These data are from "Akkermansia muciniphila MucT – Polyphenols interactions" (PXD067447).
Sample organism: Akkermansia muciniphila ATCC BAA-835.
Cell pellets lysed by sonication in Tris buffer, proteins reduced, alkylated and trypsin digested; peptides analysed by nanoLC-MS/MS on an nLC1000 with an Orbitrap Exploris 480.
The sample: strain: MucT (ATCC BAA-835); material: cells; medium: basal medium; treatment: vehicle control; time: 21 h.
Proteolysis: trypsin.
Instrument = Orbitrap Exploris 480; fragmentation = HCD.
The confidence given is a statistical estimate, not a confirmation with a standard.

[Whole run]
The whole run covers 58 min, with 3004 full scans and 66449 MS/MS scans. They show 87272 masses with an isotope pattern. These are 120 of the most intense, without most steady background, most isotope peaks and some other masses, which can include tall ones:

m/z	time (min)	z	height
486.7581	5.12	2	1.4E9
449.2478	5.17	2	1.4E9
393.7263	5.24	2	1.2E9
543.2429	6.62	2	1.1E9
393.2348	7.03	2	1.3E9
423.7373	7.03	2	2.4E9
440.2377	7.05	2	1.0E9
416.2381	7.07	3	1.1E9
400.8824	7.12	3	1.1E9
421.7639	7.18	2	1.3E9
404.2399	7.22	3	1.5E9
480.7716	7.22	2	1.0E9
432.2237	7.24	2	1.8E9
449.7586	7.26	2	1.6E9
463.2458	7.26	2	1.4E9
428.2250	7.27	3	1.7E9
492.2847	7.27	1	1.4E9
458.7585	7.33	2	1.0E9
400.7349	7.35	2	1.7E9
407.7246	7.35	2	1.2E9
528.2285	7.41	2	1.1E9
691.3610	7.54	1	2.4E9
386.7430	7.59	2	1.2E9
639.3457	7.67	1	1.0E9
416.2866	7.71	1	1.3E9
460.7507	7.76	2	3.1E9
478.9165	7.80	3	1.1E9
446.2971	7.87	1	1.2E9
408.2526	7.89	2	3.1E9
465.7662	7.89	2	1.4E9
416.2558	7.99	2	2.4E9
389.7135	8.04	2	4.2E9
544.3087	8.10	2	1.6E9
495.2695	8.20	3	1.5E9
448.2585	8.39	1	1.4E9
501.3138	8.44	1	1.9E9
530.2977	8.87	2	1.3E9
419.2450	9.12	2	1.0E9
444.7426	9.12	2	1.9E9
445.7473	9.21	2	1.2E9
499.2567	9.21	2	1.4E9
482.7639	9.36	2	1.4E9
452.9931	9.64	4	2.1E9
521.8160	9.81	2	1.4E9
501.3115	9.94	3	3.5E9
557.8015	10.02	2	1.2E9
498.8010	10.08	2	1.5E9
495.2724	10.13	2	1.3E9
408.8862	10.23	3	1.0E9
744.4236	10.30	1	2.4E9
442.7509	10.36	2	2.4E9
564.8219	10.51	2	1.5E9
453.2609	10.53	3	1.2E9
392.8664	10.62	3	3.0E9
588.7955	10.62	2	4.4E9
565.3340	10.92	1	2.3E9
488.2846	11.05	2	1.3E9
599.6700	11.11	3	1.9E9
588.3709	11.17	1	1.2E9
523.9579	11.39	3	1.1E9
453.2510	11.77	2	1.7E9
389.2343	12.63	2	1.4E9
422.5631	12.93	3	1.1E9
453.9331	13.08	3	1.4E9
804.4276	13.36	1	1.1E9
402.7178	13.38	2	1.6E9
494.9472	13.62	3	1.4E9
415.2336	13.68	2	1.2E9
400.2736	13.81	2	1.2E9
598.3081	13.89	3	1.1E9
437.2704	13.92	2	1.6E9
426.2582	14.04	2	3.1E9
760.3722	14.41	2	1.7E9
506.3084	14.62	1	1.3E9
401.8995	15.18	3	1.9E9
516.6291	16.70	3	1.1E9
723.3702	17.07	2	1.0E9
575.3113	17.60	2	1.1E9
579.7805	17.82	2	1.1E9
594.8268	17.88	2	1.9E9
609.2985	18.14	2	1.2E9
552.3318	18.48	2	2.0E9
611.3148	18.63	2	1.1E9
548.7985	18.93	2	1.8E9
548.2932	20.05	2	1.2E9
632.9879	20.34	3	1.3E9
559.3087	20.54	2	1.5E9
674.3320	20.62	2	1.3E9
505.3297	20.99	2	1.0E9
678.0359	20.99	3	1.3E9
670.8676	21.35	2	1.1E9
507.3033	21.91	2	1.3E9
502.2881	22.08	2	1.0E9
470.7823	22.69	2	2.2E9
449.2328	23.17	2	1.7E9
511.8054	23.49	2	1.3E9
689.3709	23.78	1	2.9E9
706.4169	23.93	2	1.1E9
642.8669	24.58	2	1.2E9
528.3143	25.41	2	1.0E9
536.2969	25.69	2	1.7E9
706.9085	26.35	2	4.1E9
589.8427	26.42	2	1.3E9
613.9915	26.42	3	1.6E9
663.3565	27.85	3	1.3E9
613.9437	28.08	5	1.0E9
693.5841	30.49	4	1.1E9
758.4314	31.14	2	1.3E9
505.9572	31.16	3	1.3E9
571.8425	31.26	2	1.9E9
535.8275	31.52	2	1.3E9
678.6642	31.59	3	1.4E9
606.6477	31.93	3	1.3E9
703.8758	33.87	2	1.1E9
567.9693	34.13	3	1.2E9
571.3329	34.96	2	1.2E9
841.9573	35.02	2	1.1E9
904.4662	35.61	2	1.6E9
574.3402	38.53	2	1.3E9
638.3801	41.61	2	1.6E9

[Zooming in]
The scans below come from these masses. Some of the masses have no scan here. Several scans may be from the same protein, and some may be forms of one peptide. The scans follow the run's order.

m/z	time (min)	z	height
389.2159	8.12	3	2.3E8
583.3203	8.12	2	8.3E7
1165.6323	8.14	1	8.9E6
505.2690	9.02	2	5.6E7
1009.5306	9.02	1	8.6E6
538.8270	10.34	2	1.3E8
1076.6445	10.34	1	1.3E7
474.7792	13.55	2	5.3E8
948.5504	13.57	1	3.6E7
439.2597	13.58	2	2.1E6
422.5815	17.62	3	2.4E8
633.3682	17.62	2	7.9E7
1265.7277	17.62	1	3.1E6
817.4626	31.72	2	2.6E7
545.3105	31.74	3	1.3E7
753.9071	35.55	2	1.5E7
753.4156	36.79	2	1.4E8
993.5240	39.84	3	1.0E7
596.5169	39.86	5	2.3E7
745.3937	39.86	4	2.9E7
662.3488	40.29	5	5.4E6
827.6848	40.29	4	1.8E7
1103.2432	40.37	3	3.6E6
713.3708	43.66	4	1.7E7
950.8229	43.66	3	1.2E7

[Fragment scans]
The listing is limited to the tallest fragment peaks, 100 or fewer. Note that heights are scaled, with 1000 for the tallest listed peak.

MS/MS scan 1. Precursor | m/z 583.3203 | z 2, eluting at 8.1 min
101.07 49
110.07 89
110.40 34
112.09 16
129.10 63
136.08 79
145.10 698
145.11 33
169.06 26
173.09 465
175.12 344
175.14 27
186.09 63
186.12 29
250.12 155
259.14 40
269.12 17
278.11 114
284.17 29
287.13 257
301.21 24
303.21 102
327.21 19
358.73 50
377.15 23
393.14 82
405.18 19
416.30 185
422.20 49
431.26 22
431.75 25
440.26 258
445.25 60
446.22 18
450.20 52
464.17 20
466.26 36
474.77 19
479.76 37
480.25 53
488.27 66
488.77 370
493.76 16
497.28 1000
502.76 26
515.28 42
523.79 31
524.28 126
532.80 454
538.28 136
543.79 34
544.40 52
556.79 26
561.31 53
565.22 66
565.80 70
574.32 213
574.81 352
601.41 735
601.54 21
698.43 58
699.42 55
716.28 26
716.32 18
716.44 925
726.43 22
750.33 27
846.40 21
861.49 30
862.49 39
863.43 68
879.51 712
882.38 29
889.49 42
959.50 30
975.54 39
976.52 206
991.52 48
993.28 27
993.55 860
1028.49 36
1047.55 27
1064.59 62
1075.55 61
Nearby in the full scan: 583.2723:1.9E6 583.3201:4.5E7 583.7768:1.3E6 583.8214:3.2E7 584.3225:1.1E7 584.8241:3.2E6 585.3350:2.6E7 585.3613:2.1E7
Proposed peptide: TANYDGKLKR
Match probability: 0.99
Annotated peaks: 112.09: immonium R-17, 136.08: immonium Y, 145.10: a2, 173.09: b2, 175.12: y1, 186.09: internal AN, 186.12: internal GK, 250.12: internal NY-28, 259.14: a3, 269.12: b3-18, 278.11: internal NY, 287.13: b3, 301.21: y5^2, 303.21: y2, 358.73: y6^2, 393.14: internal NYD, 416.30: y3, 422.20: a4, 431.26: y7-18^2, 440.26: y7^2, 450.20: b4, 464.17: internal ANYD, 488.27: y8-18^2, 488.77: y8-17^2, 497.28: y8^2, 523.79: y9-18^2, 524.28: y9-17^2, 532.80: y9^2, 544.40: y4, 565.22: b5, 574.32: p-18^2, 574.81: p-17^2, 601.41: y5, 698.43: y6-18, 699.42: y6-17, 716.44: y6, 750.33: b7, 846.40: b8-17, 861.49: y7-18, 863.43: b8, 879.51: y7, 975.54: y8-18, 976.52: y8-17, 991.52: b9, 993.55: y8, 1047.55: y9-17, 1064.59: y9

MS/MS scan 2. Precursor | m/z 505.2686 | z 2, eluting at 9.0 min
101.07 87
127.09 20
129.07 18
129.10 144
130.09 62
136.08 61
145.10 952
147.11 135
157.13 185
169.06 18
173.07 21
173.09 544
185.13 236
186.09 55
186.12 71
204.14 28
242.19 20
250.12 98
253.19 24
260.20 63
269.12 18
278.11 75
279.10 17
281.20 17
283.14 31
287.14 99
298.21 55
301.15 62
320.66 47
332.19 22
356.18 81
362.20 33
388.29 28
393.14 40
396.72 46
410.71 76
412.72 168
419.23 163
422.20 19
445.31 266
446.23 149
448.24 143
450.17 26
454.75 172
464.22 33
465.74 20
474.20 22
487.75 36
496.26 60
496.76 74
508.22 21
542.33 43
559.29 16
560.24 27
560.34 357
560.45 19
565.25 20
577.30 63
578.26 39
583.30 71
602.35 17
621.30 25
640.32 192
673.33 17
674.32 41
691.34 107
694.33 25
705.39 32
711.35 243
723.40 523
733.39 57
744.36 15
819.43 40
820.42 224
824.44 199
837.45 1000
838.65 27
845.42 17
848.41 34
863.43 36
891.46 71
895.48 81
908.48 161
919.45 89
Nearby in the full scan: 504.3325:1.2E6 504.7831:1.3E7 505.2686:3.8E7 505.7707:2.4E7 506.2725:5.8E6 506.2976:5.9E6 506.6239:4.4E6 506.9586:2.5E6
Against scan 1, this peptide measures about 156.10 Da lighter. The peaks in common include that scan's b2, b3 and b8. Moved by the same mass: scan 1's y2 to 147.11 (y1 here), y3 to 260.20 (y2 here), y4 to 388.29 (y3 here), y5 to 445.31 (y4 here), y6 to 560.34 (y5 here).
Proposed peptide: TANYDGKLK
Match probability: 0.99
Annotated peaks: 129.10: y1-18, 130.09: y1-17, 136.08: immonium Y, 145.10: a2, 147.11: y1, 173.09: b2, 186.09: internal AN, 186.12: internal GK, 242.19: y2-18, 250.12: internal NY-28, 260.20: y2, 269.12: b3-18, 278.11: internal NY, 279.10: internal YD, 287.14: b3, 301.15: internal DGK, 362.20: y6^2, 388.29: y3, 393.14: internal NYD, 410.71: y7-17^2, 419.23: y7^2, 445.31: y4, 446.23: y8-17^2, 454.75: y8^2, 496.26: p-18^2, 496.76: p-17^2, 542.33: y5-18, 560.34: y5, 705.39: y6-18, 723.40: y6, 819.43: y7-18, 820.42: y7-17, 837.45: y7, 845.42: b8-18, 863.43: b8, 891.46: y8-17, 908.48: y8

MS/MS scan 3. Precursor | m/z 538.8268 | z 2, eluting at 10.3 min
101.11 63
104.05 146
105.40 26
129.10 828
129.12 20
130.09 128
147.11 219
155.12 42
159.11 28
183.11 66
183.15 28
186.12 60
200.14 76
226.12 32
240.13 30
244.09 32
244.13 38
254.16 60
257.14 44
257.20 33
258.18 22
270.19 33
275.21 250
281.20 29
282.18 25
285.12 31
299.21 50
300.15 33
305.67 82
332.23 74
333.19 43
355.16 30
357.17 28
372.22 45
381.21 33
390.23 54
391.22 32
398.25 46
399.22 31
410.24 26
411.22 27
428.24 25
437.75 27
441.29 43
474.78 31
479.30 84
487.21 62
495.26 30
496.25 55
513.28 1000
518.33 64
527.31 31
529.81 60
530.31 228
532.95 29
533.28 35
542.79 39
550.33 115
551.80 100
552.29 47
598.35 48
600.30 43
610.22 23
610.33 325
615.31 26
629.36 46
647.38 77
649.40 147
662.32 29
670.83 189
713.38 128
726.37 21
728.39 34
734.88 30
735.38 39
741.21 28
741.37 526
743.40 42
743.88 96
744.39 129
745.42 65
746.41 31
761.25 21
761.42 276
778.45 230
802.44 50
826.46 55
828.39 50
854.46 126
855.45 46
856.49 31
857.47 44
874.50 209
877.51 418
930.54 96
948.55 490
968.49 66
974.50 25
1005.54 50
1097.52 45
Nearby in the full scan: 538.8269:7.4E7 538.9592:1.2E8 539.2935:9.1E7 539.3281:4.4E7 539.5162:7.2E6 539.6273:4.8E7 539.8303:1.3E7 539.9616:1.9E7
Proposed peptide: KAVEVAFGKK
Match probability: 0.99
Annotated peaks: 101.11: a1, 129.10: y1-18, 130.09: y1-17, 147.11: y1, 183.11: b2-17, 200.14: b2, 257.20: y2-18, 258.18: y2-17, 275.21: y2, 281.20: b3-18, 282.18: b3-17, 299.21: b3, 300.15: internal AVE, 332.23: y3, 381.21: y7-17^2, 399.22: internal AVEV, 410.24: b4-18, 411.22: b4-17, 474.78: y9^2, 479.30: y4, 529.81: p-18^2, 530.31: p-17^2, 550.33: y5, 598.35: b6, 649.40: y6, 728.39: b7-17, 745.42: b7, 761.42: y7-17, 778.45: y7, 802.44: b8, 877.51: y8, 930.54: b9, 948.55: y9
Likely co-fragmented peptide: RLQDPMLNEKDKK (3+), giving 270.19: b2, 390.23: y3, 398.25: b3, 513.28: b4, 518.33: y4, 610.33: b5, 741.37: b6, 874.50: y7, 1005.54: y8

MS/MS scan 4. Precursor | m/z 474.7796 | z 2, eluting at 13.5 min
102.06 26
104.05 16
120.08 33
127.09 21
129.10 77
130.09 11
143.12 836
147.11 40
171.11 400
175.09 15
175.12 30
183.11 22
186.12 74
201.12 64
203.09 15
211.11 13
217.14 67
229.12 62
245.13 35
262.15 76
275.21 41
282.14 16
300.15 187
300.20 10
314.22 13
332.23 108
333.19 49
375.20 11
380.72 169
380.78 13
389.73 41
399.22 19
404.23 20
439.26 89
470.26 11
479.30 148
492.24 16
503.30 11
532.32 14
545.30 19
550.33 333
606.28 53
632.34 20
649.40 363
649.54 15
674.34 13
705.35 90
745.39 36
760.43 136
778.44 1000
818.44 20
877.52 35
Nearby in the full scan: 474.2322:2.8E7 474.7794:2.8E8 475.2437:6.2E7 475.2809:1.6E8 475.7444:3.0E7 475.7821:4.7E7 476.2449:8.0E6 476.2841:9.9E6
Against scan 3, the neutral mass is about 128.09 Da lighter. Shared peaks include that scan's y1, y2, y3, y4, y5, y6, y7 and y8. Moved by the same mass: scan 3's b3 to 171.11 (b2 here), b6 to 470.26 (b5 here), b8 to 674.34 (b7 here).
Proposed peptide: AVEVAFGKK
Match probability: 0.99
Annotated peaks: 102.06: immonium E, 120.08: immonium F, 129.10: y1-18, 130.09: y1-17, 143.12: a2, 147.11: y1, 171.11: b2, 186.12: internal GK, 201.12: internal VE-28, 211.11: internal VE-18, 229.12: internal VE, 275.21: y2, 282.14: b3-18, 300.15: b3, 314.22: y3-18, 332.23: y3, 333.19: internal FGK, 375.20: internal VAFG, 380.72: y7-18^2, 389.73: y7^2, 399.22: b4, 404.23: internal AFGK, 439.26: y8^2, 470.26: b5, 479.30: y4, 550.33: y5, 649.40: y6, 674.34: b7, 760.43: y7-18, 778.44: y7, 877.52: y8
Likely co-fragmented peptide: MLVNTTDR (2+), giving 175.12: y1, 245.13: b2, 492.24: y4, 606.28: y5, 705.35: y6, 818.44: y7

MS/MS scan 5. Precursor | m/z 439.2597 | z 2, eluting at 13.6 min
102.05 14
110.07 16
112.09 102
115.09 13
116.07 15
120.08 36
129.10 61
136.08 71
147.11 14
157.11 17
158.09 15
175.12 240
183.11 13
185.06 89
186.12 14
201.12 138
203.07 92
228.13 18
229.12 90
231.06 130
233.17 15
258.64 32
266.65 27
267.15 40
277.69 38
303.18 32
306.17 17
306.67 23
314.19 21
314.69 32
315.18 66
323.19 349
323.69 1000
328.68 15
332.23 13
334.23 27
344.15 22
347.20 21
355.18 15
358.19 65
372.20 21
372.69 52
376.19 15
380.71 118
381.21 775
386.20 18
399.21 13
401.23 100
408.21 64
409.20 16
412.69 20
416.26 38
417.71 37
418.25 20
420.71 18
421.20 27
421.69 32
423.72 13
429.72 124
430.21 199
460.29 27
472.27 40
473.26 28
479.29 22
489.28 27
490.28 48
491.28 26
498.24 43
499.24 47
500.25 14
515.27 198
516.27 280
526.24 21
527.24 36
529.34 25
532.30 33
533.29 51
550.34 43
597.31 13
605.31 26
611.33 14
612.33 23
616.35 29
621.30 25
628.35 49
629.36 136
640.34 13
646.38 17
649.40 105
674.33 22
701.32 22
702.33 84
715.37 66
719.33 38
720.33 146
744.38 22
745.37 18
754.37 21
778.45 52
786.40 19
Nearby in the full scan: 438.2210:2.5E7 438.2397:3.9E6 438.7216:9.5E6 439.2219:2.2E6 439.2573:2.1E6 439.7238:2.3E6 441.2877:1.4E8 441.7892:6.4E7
Compared with scan 4, this peptide measures about 71.04 Da lighter. The peaks in common include scan 4's y1, y3, y4, y5, y6 and y7. Moved by the same mass: that scan's b3 to 229.12 (b2 here).
Proposed peptide: VEVAFGKK
Match probability: 0.99
Annotated peaks: 102.05: immonium E, 120.08: immonium F, 129.10: y1-18, 147.11: y1, 201.12: a2, 229.12: b2, 267.15: y5-17^2, 332.23: y3, 381.21: b4-18, 479.29: y4, 550.34: y5, 649.40: y6, 778.45: y7

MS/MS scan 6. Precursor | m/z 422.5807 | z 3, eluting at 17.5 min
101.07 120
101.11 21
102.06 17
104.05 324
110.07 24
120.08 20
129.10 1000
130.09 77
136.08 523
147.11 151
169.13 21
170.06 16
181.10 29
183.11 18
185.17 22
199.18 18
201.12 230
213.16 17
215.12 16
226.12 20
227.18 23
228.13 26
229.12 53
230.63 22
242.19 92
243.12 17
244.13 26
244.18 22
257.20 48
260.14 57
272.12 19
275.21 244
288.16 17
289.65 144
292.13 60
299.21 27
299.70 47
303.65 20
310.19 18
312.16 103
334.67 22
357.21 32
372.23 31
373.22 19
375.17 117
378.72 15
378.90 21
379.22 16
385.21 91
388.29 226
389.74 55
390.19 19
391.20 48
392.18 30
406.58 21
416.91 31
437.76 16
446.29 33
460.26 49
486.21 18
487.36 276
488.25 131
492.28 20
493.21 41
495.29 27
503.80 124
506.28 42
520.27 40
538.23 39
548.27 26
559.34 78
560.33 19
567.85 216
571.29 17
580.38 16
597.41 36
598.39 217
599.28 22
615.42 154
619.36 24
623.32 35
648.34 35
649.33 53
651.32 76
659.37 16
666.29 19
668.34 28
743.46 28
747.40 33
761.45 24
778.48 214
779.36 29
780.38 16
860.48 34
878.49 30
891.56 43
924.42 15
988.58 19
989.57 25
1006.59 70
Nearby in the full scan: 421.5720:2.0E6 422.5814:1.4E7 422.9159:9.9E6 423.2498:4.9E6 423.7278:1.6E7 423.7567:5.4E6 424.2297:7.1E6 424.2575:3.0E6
Proposed peptide: MKDIYQVIKK
Match probability: 0.99
Annotated peaks: 101.07: immonium Q, 101.11: immonium K, 104.05: immonium M, 129.10: y1-18, 130.09: y1-17, 136.08: immonium Y, 147.11: y1, 185.17: internal VI-28, 201.12: internal DI-28, 213.16: internal VI, 228.13: internal QV, 229.12: internal DI, 242.19: internal IK, 243.12: b2-17, 244.13: internal KD, 244.18: y4^2, 257.20: y2-18, 260.14: b2, 275.21: y2, 292.13: internal YQ, 299.70: y5-17^2, 357.21: internal KDI, 375.17: b3, 378.90: y9^3, 388.29: y3, 389.74: y6^2, 390.19: b6^2, 391.20: internal YQV, 392.18: internal DIY, 416.91: p-17^3, 446.29: y7^2, 460.26: a4, 487.36: y4, 488.25: b4, 495.29: y8-17^2, 503.80: y8^2, 559.34: y9-17^2, 567.85: y9^2, 598.39: y5-17, 615.42: y5, 623.32: a5, 651.32: b5, 761.45: y6-17, 778.48: y6, 891.56: y7, 988.58: y8-18, 989.57: y8-17, 1006.59: y8

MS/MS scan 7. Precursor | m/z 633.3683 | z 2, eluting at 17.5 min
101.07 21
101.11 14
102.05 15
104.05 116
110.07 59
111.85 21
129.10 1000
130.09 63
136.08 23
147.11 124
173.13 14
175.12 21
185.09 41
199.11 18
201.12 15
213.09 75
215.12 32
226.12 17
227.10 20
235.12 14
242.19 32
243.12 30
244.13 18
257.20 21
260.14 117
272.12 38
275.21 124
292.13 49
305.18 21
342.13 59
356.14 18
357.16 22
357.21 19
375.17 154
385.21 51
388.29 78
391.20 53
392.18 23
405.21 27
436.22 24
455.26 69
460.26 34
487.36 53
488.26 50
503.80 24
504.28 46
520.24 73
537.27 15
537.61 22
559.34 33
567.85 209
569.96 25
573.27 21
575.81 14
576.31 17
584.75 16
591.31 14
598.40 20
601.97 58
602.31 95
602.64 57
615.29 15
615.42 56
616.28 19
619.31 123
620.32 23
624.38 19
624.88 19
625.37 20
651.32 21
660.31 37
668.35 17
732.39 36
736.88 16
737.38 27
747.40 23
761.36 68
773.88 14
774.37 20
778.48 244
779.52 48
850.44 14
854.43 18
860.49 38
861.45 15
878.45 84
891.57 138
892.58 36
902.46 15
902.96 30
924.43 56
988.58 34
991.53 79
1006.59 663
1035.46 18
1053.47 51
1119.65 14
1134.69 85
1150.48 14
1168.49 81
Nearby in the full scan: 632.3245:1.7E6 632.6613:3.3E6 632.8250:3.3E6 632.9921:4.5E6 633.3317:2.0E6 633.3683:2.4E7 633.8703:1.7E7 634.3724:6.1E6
Same neutral mass as scan 6, in a different charge state and at about the same time. Recurring here: scan 6's y3, y4, y5, y6, y7, y8, y8^2 and y9^2.
Proposed peptide: MKDIYQVIKK
Match probability: 0.99
Annotated peaks: 101.07: immonium Q, 101.11: immonium K, 104.05: immonium M, 129.10: y1-18, 130.09: y1-17, 136.08: immonium Y, 147.11: y1, 242.19: internal IK, 243.12: b2-17, 244.13: internal KD, 257.20: y2-18, 260.14: b2, 275.21: y2, 292.13: internal YQ, 357.16: b3-18, 357.21: internal KDI, 375.17: b3, 388.29: y3, 391.20: internal YQV, 392.18: internal DIY, 405.21: internal IYQ, 460.26: a4, 487.36: y4, 488.26: b4, 503.80: y8^2, 504.28: internal IYQV, 520.24: internal DIYQ, 559.34: y9-17^2, 567.85: y9^2, 598.40: y5-17, 615.42: y5, 651.32: b5, 761.36: b6-18, 778.48: y6, 878.45: b7, 891.57: y7, 988.58: y8-18, 991.53: b8, 1006.59: y8, 1134.69: y9

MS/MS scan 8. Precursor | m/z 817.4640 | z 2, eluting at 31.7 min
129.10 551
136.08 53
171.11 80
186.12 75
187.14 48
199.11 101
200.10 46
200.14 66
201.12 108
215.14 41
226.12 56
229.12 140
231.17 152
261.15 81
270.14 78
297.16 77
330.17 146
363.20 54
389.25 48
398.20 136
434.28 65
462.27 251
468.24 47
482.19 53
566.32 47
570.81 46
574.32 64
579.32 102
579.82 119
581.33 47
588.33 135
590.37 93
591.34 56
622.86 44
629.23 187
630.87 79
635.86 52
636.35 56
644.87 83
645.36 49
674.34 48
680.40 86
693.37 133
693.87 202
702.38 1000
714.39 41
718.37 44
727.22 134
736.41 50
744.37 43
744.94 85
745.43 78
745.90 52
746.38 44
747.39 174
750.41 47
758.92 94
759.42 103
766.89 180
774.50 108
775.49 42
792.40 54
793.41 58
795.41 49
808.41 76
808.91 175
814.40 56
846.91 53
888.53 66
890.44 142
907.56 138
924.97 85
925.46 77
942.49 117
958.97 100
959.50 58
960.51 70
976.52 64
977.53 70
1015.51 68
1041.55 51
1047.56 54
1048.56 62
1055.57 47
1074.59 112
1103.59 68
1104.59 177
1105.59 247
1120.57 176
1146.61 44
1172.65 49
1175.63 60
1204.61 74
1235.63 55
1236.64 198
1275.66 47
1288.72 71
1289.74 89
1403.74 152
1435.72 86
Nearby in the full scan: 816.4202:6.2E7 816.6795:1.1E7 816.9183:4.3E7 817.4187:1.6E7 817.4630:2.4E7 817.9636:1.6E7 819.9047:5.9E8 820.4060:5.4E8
Proposed peptide: KAYVKLANGETLDLV
Match probability: 0.99
Annotated peaks: 136.08: immonium Y, 200.14: b2, 231.17: y2, 330.17: internal TLD, 363.20: b3, 434.28: a4, 462.27: b4, 579.32: b11-18^2, 579.82: b11-17^2, 588.33: b11^2, 590.37: b5, 635.86: b12-18^2, 636.35: b12-17^2, 644.87: b12^2, 693.37: b13-18^2, 693.87: b13-17^2, 702.38: b13^2, 750.41: b14-17^2, 758.92: b14^2, 759.42: b14^2 13C, 774.50: b7, 888.53: b8, 1074.59: b10, 1172.65: y11, 1175.63: b11, 1288.72: b12, 1403.74: b13

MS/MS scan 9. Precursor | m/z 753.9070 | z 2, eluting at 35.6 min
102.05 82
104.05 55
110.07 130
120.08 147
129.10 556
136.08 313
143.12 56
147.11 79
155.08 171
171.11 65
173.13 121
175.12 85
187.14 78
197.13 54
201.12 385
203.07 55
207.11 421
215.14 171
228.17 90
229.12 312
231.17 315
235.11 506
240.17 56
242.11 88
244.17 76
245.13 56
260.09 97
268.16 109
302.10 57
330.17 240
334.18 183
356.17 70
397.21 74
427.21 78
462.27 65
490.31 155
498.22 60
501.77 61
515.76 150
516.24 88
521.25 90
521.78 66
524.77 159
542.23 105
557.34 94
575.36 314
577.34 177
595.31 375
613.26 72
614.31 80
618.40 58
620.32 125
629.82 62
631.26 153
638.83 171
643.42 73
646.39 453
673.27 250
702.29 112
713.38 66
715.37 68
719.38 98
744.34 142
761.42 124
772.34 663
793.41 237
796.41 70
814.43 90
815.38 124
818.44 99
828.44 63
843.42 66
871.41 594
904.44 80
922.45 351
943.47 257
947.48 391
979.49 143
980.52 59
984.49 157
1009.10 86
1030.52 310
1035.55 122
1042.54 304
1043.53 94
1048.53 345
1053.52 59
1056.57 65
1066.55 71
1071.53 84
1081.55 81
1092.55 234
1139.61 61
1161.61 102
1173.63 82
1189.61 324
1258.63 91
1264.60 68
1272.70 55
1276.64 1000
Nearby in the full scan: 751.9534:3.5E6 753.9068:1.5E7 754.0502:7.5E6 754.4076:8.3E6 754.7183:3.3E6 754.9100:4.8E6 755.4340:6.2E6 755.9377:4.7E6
Against scan 8, the neutral mass is about 127.11 Da lighter. Recurring here: scan 8's y2. Shifted by that mass, divided by the ion's charge: scan 8's b8 to 761.42 (b7 here), b10 to 947.48 (b9 here), b11 to 1048.53 (b10 here), b11^2 to 524.77 (b10^2 here), b12 to 1161.61 (b11 here).
Proposed peptide: AYVKLAN(deam)GETLDLV
Match probability: 0.99
Annotated peaks: 102.05: immonium E, 136.08: immonium Y, 207.11: a2, 231.17: y2, 235.11: b2, 302.10: internal N(deam)GE, 330.17: internal TLD, 334.18: b3, 462.27: b4, 515.76: b10-18^2, 524.77: b10^2, 557.34: b5-18, 575.36: b5, 618.40: a6, 629.82: b12-18^2, 638.83: b12^2, 646.39: b6, 761.42: b7, 818.44: b8, 947.48: b9, 1030.52: b10-18, 1048.53: b10, 1161.61: b11, 1173.63: y11, 1258.63: b12-18, 1272.70: y12, 1276.64: b12

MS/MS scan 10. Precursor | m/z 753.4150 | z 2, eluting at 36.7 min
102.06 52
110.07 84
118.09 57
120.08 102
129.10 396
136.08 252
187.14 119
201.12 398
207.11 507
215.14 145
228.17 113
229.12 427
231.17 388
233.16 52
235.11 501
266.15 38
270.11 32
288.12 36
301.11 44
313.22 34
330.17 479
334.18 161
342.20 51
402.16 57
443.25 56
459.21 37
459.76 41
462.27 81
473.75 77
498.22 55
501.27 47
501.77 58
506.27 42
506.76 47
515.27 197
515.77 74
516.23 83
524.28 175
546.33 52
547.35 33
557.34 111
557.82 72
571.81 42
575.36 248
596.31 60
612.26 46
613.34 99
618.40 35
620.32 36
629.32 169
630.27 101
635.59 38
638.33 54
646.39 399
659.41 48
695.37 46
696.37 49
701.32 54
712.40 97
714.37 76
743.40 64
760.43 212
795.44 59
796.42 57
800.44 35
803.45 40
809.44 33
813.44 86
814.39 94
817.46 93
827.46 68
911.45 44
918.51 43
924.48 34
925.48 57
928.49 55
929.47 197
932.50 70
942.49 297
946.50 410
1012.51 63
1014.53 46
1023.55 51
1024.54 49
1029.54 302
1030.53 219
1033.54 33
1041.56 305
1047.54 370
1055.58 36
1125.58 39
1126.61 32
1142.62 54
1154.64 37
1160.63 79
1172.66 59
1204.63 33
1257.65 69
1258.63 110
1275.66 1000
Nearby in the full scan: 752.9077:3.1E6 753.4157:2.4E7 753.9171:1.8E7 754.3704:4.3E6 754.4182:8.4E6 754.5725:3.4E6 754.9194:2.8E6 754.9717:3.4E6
Relative to scan 9, this peptide measures about 0.98 Da lighter. Shared peaks include scan 9's b2, b3, b4, b5, b6 and y2. Shifted by that mass, divided by the ion's charge: scan 9's b7 to 760.43, b8 to 817.46, b9 to 946.50, b10 to 1047.54, b10^2 to 524.28.
Proposed peptide: AYVKLANGETLDLV
Match probability: 0.99
Annotated peaks: 102.06: immonium E, 118.09: y1, 136.08: immonium Y, 187.14: internal TL-28, 201.12: internal LD-28, 207.11: a2, 215.14: internal TL, 228.17: internal VK, 229.12: internal LD, 231.17: y2, 235.11: b2, 270.11: internal GET-18, 288.12: internal GET, 301.11: internal NGE, 313.22: internal KLA, 330.17: internal TLD, 334.18: b3, 342.20: internal LDL, 402.16: internal NGET, 443.25: internal TLDL, 459.21: internal ETLD, 462.27: b4, 473.75: b9^2, 515.27: b10-18^2, 515.77: b10-17^2, 524.28: b10^2, 557.34: b5-18, 571.81: b11-18^2, 575.36: b5, 618.40: a6, 629.32: b12-18^2, 638.33: b12^2, 646.39: b6, 760.43: b7, 817.46: b8, 918.51: a9, 928.49: b9-18, 929.47: b9-17, 946.50: b9, 1029.54: b10-18, 1030.53: b10-17, 1047.54: b10, 1142.62: b11-18, 1154.64: y11-18, 1160.63: b11, 1172.66: y11, 1257.65: b12-18, 1258.63: b12-17, 1275.66: b12

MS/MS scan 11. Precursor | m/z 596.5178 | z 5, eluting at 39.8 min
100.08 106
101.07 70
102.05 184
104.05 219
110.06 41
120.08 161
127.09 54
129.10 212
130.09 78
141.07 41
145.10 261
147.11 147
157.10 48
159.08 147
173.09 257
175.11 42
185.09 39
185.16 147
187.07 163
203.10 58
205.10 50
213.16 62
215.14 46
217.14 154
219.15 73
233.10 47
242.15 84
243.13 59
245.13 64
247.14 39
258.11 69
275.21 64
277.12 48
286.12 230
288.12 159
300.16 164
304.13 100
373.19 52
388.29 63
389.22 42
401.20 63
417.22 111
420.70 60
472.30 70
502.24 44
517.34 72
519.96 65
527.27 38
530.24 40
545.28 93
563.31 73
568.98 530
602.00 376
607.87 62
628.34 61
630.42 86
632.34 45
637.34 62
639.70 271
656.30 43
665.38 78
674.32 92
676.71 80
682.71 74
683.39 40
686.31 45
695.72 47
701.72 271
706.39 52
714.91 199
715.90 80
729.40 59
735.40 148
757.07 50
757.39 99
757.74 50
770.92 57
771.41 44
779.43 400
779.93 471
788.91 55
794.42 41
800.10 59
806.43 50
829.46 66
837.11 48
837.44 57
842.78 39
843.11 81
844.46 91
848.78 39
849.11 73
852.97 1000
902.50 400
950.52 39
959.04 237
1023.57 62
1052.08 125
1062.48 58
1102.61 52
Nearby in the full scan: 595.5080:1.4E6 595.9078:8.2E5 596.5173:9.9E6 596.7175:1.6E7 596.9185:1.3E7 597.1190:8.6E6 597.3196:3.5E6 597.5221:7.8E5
Proposed peptide: ATMLQETTGELVFEVDRDANKIEIKK
Match probability: 0.99
Annotated peaks: 101.07: immonium Q, 102.05: immonium E, 104.05: immonium M, 120.08: immonium F, 129.10: y1-18, 130.09: y1-17, 141.07: internal TG-18, 145.10: a2, 147.11: y1, 159.08: internal TG, 173.09: b2, 175.11: internal TT-28, 185.09: internal TT-18, 185.16: internal LV-28, 187.07: internal GE, 203.10: internal TT, 205.10: internal TM-28, 213.16: internal LV, 215.14: internal EL-28, 217.14: internal ML-28, 219.15: internal VF-28, 233.10: internal TM, 242.15: internal LQ, 243.13: internal EL, 245.13: internal ML, 247.14: internal VF, 258.11: internal QE, 275.21: y2, 277.12: internal FE, 286.12: b3-18, 288.12: internal TGE, 300.16: internal GEL, 304.13: b3, 373.19: internal MLQ, 388.29: y3, 389.22: a4, 401.20: internal TGEL, 417.22: b4, 472.30: y8^2, 517.34: y4, 519.96: y13^3, 527.27: b5-18, 545.28: b5, 568.98: y14^3, 602.00: y15^3, 607.87: y10^2, 630.42: y5, 639.70: y16^3, 656.30: b6-18, 665.38: y11^2, 674.32: b6, 682.71: y17^3, 701.72: y18^3, 706.39: y12-17^2, 714.91: y12^2, 735.40: y19^3, 770.92: y13-17^2, 779.43: y13^2, 844.46: y14-17^2, 852.97: y14^2, 902.50: y15^2, 950.52: y16-17^2, 959.04: y16^2, 1023.57: y17^2, 1052.08: y18^2, 1062.48: b10, 1102.61: y19^2

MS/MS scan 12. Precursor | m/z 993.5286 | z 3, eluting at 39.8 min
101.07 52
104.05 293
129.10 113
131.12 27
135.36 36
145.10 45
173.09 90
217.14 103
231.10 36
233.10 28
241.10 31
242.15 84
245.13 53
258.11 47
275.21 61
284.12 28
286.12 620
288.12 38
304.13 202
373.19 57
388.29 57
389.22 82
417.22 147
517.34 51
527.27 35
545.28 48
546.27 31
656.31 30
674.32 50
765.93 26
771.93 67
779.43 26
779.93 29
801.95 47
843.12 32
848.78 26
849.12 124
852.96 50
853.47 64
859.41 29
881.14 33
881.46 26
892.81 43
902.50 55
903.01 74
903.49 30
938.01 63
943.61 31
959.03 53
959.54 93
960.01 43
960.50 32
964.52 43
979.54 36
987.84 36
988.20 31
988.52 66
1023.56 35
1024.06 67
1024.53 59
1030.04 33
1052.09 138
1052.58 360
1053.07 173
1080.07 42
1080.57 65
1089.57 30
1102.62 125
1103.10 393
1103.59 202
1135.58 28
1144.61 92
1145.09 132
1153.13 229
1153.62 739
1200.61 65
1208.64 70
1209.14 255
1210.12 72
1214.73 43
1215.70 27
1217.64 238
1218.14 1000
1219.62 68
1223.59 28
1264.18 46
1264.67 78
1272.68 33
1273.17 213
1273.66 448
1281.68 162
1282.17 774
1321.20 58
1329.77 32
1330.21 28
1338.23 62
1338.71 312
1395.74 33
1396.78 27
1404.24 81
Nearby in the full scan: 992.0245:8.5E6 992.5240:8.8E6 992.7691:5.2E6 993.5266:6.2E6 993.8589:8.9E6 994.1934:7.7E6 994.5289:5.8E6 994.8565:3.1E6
The same neutral mass as scan 11, at another charge and at about the same time. Shared peaks include that scan's y4, y13^2, y14^2, y15^2, y16^2, y17^2, y18^2 and y19^2.
Proposed peptide: ATMLQETTGELVFEVDRDANKIEIKK
Match probability: 0.90
Annotated peaks: 101.07: immonium Q, 104.05: immonium M, 129.10: y1-18, 145.10: a2, 173.09: b2, 275.21: y2, 286.12: b3-18, 288.12: internal TGE, 304.13: b3, 373.19: internal MLQ, 388.29: y3, 389.22: a4, 417.22: b4, 517.34: y4, 527.27: b5-18, 545.28: b5, 656.31: b6-18, 674.32: b6, 779.43: y13^2, 779.93: y13^2 13C, 852.96: y14^2, 853.47: y14^2 13C, 902.50: y15^2, 903.01: y15^2 13C, 943.61: y8, 959.03: y16^2, 959.54: y16^2 13C, 987.84: p-17^3, 1023.56: y17^2, 1052.09: y18^2, 1102.62: y19^2, 1144.61: y20-17^2, 1153.13: y20^2, 1208.64: y21-18^2, 1209.14: y21-17^2, 1214.73: y10, 1217.64: y21^2, 1272.68: y22-18^2, 1273.17: y22-17^2, 1273.66: y22-17^2 13C, 1281.68: y22^2, 1329.77: y11, 1338.23: y23^2

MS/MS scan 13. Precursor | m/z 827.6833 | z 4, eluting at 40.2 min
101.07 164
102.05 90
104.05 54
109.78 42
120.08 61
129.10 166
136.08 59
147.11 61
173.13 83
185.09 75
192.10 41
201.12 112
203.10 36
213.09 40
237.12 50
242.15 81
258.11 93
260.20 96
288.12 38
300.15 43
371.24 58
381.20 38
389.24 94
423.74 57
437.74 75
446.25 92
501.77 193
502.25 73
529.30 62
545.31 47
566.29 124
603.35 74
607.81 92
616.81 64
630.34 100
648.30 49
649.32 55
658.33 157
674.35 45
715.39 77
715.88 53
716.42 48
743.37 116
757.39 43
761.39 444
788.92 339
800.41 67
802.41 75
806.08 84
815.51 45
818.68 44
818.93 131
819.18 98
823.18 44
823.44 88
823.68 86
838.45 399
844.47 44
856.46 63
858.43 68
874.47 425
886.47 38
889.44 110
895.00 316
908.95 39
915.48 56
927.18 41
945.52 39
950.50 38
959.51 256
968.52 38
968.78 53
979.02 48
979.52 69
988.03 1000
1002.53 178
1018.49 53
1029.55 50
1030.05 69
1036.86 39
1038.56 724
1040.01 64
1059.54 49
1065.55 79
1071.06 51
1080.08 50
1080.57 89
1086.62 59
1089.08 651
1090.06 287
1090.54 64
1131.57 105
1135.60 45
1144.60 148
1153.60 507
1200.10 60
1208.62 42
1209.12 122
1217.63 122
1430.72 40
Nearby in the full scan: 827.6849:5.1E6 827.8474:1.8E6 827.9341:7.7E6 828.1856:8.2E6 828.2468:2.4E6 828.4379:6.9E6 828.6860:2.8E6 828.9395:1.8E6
Proposed peptide: ISEKATMLQETTGELVFEVDRDANKIEIK
Match probability: 0.99
Annotated peaks: 101.07: immonium Q, 102.05: immonium E, 104.05: immonium M, 120.08: immonium F, 129.10: y1-18, 147.11: y1, 173.13: a2, 185.09: internal TT-18, 201.12: b2, 203.10: internal TT, 242.15: internal LQ, 258.11: internal QE, 260.20: y2, 288.12: internal TGE, 300.15: internal GEL, 381.20: b7^2, 389.24: y3, 437.74: b8^2, 501.77: b9^2, 529.30: b5, 566.29: b10^2, 607.81: b11-18^2, 616.81: b11^2, 630.34: b6, 658.33: b12-18^2, 715.39: y12^2, 743.37: b7-18, 761.39: b7, 788.92: y13^2, 815.51: y7, 823.18: p-18^4, 823.44: p-18^4 13C, 838.45: y14^2, 856.46: b8-18, 874.47: b8, 895.00: y15^2, 959.51: y16^2, 979.02: y17-18^2, 979.52: y17-17^2, 988.03: y17^2, 1002.53: b9, 1029.55: y18-18^2, 1030.05: y18-17^2, 1038.56: y18^2, 1065.55: y28^3, 1080.08: y19-18^2, 1080.57: y19-17^2, 1089.08: y19^2, 1131.57: b10, 1144.60: y20-18^2, 1153.60: y20^2, 1208.62: y21-18^2, 1209.12: y21-17^2, 1217.63: y21^2

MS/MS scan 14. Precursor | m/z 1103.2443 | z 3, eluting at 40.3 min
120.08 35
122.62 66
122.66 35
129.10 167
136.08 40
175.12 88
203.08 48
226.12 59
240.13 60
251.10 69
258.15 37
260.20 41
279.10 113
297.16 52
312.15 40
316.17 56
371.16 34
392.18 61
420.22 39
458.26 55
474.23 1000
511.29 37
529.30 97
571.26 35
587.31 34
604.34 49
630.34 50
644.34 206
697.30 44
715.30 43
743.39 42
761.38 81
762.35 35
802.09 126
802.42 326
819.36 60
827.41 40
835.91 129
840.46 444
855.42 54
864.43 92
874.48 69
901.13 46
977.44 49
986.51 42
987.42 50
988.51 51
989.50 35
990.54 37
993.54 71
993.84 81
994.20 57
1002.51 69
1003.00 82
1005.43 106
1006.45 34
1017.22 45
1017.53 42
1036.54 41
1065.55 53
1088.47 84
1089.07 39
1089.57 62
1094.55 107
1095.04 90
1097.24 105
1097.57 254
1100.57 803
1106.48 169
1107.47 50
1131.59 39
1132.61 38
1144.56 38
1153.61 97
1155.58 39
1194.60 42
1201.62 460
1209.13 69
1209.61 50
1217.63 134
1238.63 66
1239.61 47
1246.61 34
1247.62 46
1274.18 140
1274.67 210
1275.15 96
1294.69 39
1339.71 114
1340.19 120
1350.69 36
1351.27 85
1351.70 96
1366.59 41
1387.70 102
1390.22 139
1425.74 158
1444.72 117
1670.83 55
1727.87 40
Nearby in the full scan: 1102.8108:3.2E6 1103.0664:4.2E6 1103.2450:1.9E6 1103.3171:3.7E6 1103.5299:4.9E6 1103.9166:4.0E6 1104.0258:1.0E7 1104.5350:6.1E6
The same neutral mass as scan 13, at another charge and at about the same time. Recurring here: that scan's b8, b9, b10, y2, y19^2, y20^2, y21^2 and y28^3.
Proposed peptide: ISEKATMLQETTGELVFEVDRDANKIEIK
Match probability: 0.90
Annotated peaks: 120.08: immonium F, 129.10: y1-18, 260.20: y2, 312.15: b3-18, 458.26: b4, 511.29: b5-18, 529.30: b5, 630.34: b6, 761.38: b7, 874.48: b8, 1002.51: b9, 1036.54: y27^3, 1065.55: y28^3, 1089.07: y19^2, 1089.57: y19^2 13C, 1097.24: p-18^3, 1097.57: p-17^3, 1131.59: b10, 1153.61: y20^2, 1209.13: y21-17^2, 1217.63: y21^2, 1274.18: y22^2, 1339.71: y23^2, 1390.22: y24^2, 1425.74: y25^2
Likely co-fragmented peptide: DYLSGPEGWTPYPVGIPSDR (2+), giving 175.12: y1, 279.10: b2, 392.18: b3, 474.23: y4, 587.31: y5, 644.34: y6, 819.36: b8, 840.46: y8, 1005.43: b9, 1100.57: y10, 1106.48: b10, 1201.62: y11, 1387.70: y12, 1444.72: y13, 1670.83: y15

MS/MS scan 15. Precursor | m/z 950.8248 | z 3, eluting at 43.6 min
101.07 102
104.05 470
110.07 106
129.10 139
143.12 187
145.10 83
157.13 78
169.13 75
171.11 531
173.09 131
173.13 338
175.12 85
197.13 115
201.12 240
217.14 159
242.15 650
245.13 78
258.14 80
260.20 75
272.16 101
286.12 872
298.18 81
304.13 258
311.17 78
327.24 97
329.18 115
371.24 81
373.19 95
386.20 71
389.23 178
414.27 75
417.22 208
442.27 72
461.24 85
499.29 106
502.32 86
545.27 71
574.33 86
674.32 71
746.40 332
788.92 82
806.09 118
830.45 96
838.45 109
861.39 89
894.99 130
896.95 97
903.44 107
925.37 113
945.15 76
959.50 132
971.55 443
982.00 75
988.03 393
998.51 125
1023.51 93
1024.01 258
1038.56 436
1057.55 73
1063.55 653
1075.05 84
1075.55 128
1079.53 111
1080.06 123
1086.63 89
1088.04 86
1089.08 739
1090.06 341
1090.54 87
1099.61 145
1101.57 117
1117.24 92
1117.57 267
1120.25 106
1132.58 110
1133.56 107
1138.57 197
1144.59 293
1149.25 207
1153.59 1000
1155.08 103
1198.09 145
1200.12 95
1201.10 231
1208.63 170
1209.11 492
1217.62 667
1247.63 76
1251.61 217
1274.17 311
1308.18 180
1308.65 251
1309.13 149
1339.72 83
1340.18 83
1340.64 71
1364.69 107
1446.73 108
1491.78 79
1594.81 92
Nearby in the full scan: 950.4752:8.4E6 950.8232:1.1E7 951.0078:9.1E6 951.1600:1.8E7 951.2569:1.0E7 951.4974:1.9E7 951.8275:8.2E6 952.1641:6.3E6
Compared with scan 11, this peptide measures about 128.10 Da lighter. The peaks in common include scan 11's b2, b3, b4, b5 and b6. Shifted by that mass, divided by the ion's charge: scan 11's y3 to 260.20 (y2 here), y5 to 502.32 (y4 here), y14^2 to 788.92 (y13^2 here), y15^2 to 838.45 (y14^2 here), y16^2 to 894.99 (y15^2 here).
Proposed peptide: ATMLQETTGELVFEVDRDANKIEIK
Match probability: 0.99
Annotated peaks: 101.07: immonium Q, 104.05: immonium M, 129.10: y1-18, 145.10: a2, 173.09: b2, 217.14: internal ML-28, 245.13: internal ML, 260.20: y2, 286.12: b3-18, 304.13: b3, 373.19: internal MLQ, 417.22: b4, 502.32: y4, 545.27: b5, 674.32: b6, 788.92: y13^2, 838.45: y14^2, 894.99: y15^2, 945.15: p-17^3, 988.03: y17^2, 1038.56: y18^2, 1080.06: y19-18^2, 1086.63: y9, 1089.08: y19^2, 1144.59: y20-18^2, 1153.59: y20^2, 1208.63: y21-18^2, 1209.11: y21-17^2, 1217.62: y21^2, 1274.17: y22^2
Likely co-fragmented peptide: VAALSGLPVTYILTHDSVAVGEDGPTHQPVETISGLR (4+), giving 171.11: b2, 175.12: y1, 242.15: b3, 442.27: b5, 499.29: b6, 971.55: y9, 1099.61: y10

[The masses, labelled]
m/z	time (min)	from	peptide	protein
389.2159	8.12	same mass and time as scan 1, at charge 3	TANYDGKLKR	rplW
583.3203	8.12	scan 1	TANYDGKLKR	rplW
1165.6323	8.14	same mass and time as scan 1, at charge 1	TANYDGKLKR	rplW
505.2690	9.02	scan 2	TANYDGKLK	rplW
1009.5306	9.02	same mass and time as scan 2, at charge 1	TANYDGKLK	rplW
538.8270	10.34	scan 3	KAVEVAFGKK	rplW
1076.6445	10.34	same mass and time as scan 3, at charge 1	KAVEVAFGKK	rplW
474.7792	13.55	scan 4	AVEVAFGKK	rplW
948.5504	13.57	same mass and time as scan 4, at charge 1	AVEVAFGKK	rplW
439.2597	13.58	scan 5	VEVAFGKK	rplW
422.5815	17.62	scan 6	MKDIYQVIKK	rplW
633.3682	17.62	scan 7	MKDIYQVIKK	rplW
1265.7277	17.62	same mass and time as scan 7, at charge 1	MKDIYQVIKK	rplW
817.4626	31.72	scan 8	KAYVKLANGETLDLV	rplW
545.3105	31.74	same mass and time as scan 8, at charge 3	KAYVKLANGETLDLV	rplW
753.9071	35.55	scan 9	AYVKLAN(deam)GETLDLV	rplW
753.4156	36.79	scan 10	AYVKLANGETLDLV	rplW
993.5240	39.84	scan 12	ATMLQETTGELVFEVDRDANKIEIKK	rplW
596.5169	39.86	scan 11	ATMLQETTGELVFEVDRDANKIEIKK	rplW
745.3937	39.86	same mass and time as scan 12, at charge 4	ATMLQETTGELVFEVDRDANKIEIKK	rplW
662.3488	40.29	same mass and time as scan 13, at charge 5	ISEKATMLQETTGELVFEVDRDANKIEIK	rplW
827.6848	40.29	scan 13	ISEKATMLQETTGELVFEVDRDANKIEIK	rplW
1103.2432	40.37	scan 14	ISEKATMLQETTGELVFEVDRDANKIEIK	rplW
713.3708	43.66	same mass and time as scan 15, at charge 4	ATMLQETTGELVFEVDRDANKIEIK	rplW
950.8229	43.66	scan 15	ATMLQETTGELVFEVDRDANKIEIK	rplW

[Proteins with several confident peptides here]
- Scans 1, 2, 3, 4, 5, 6, 7, 8, 9, 10, 11, 12, 13, 14 and 15: 11 peptides of Large ribosomal subunit protein uL23 (rplW, B2UMT8). These scans cover residues 1-10, 13-51, 57-66 and 80-94 of its 94 residues.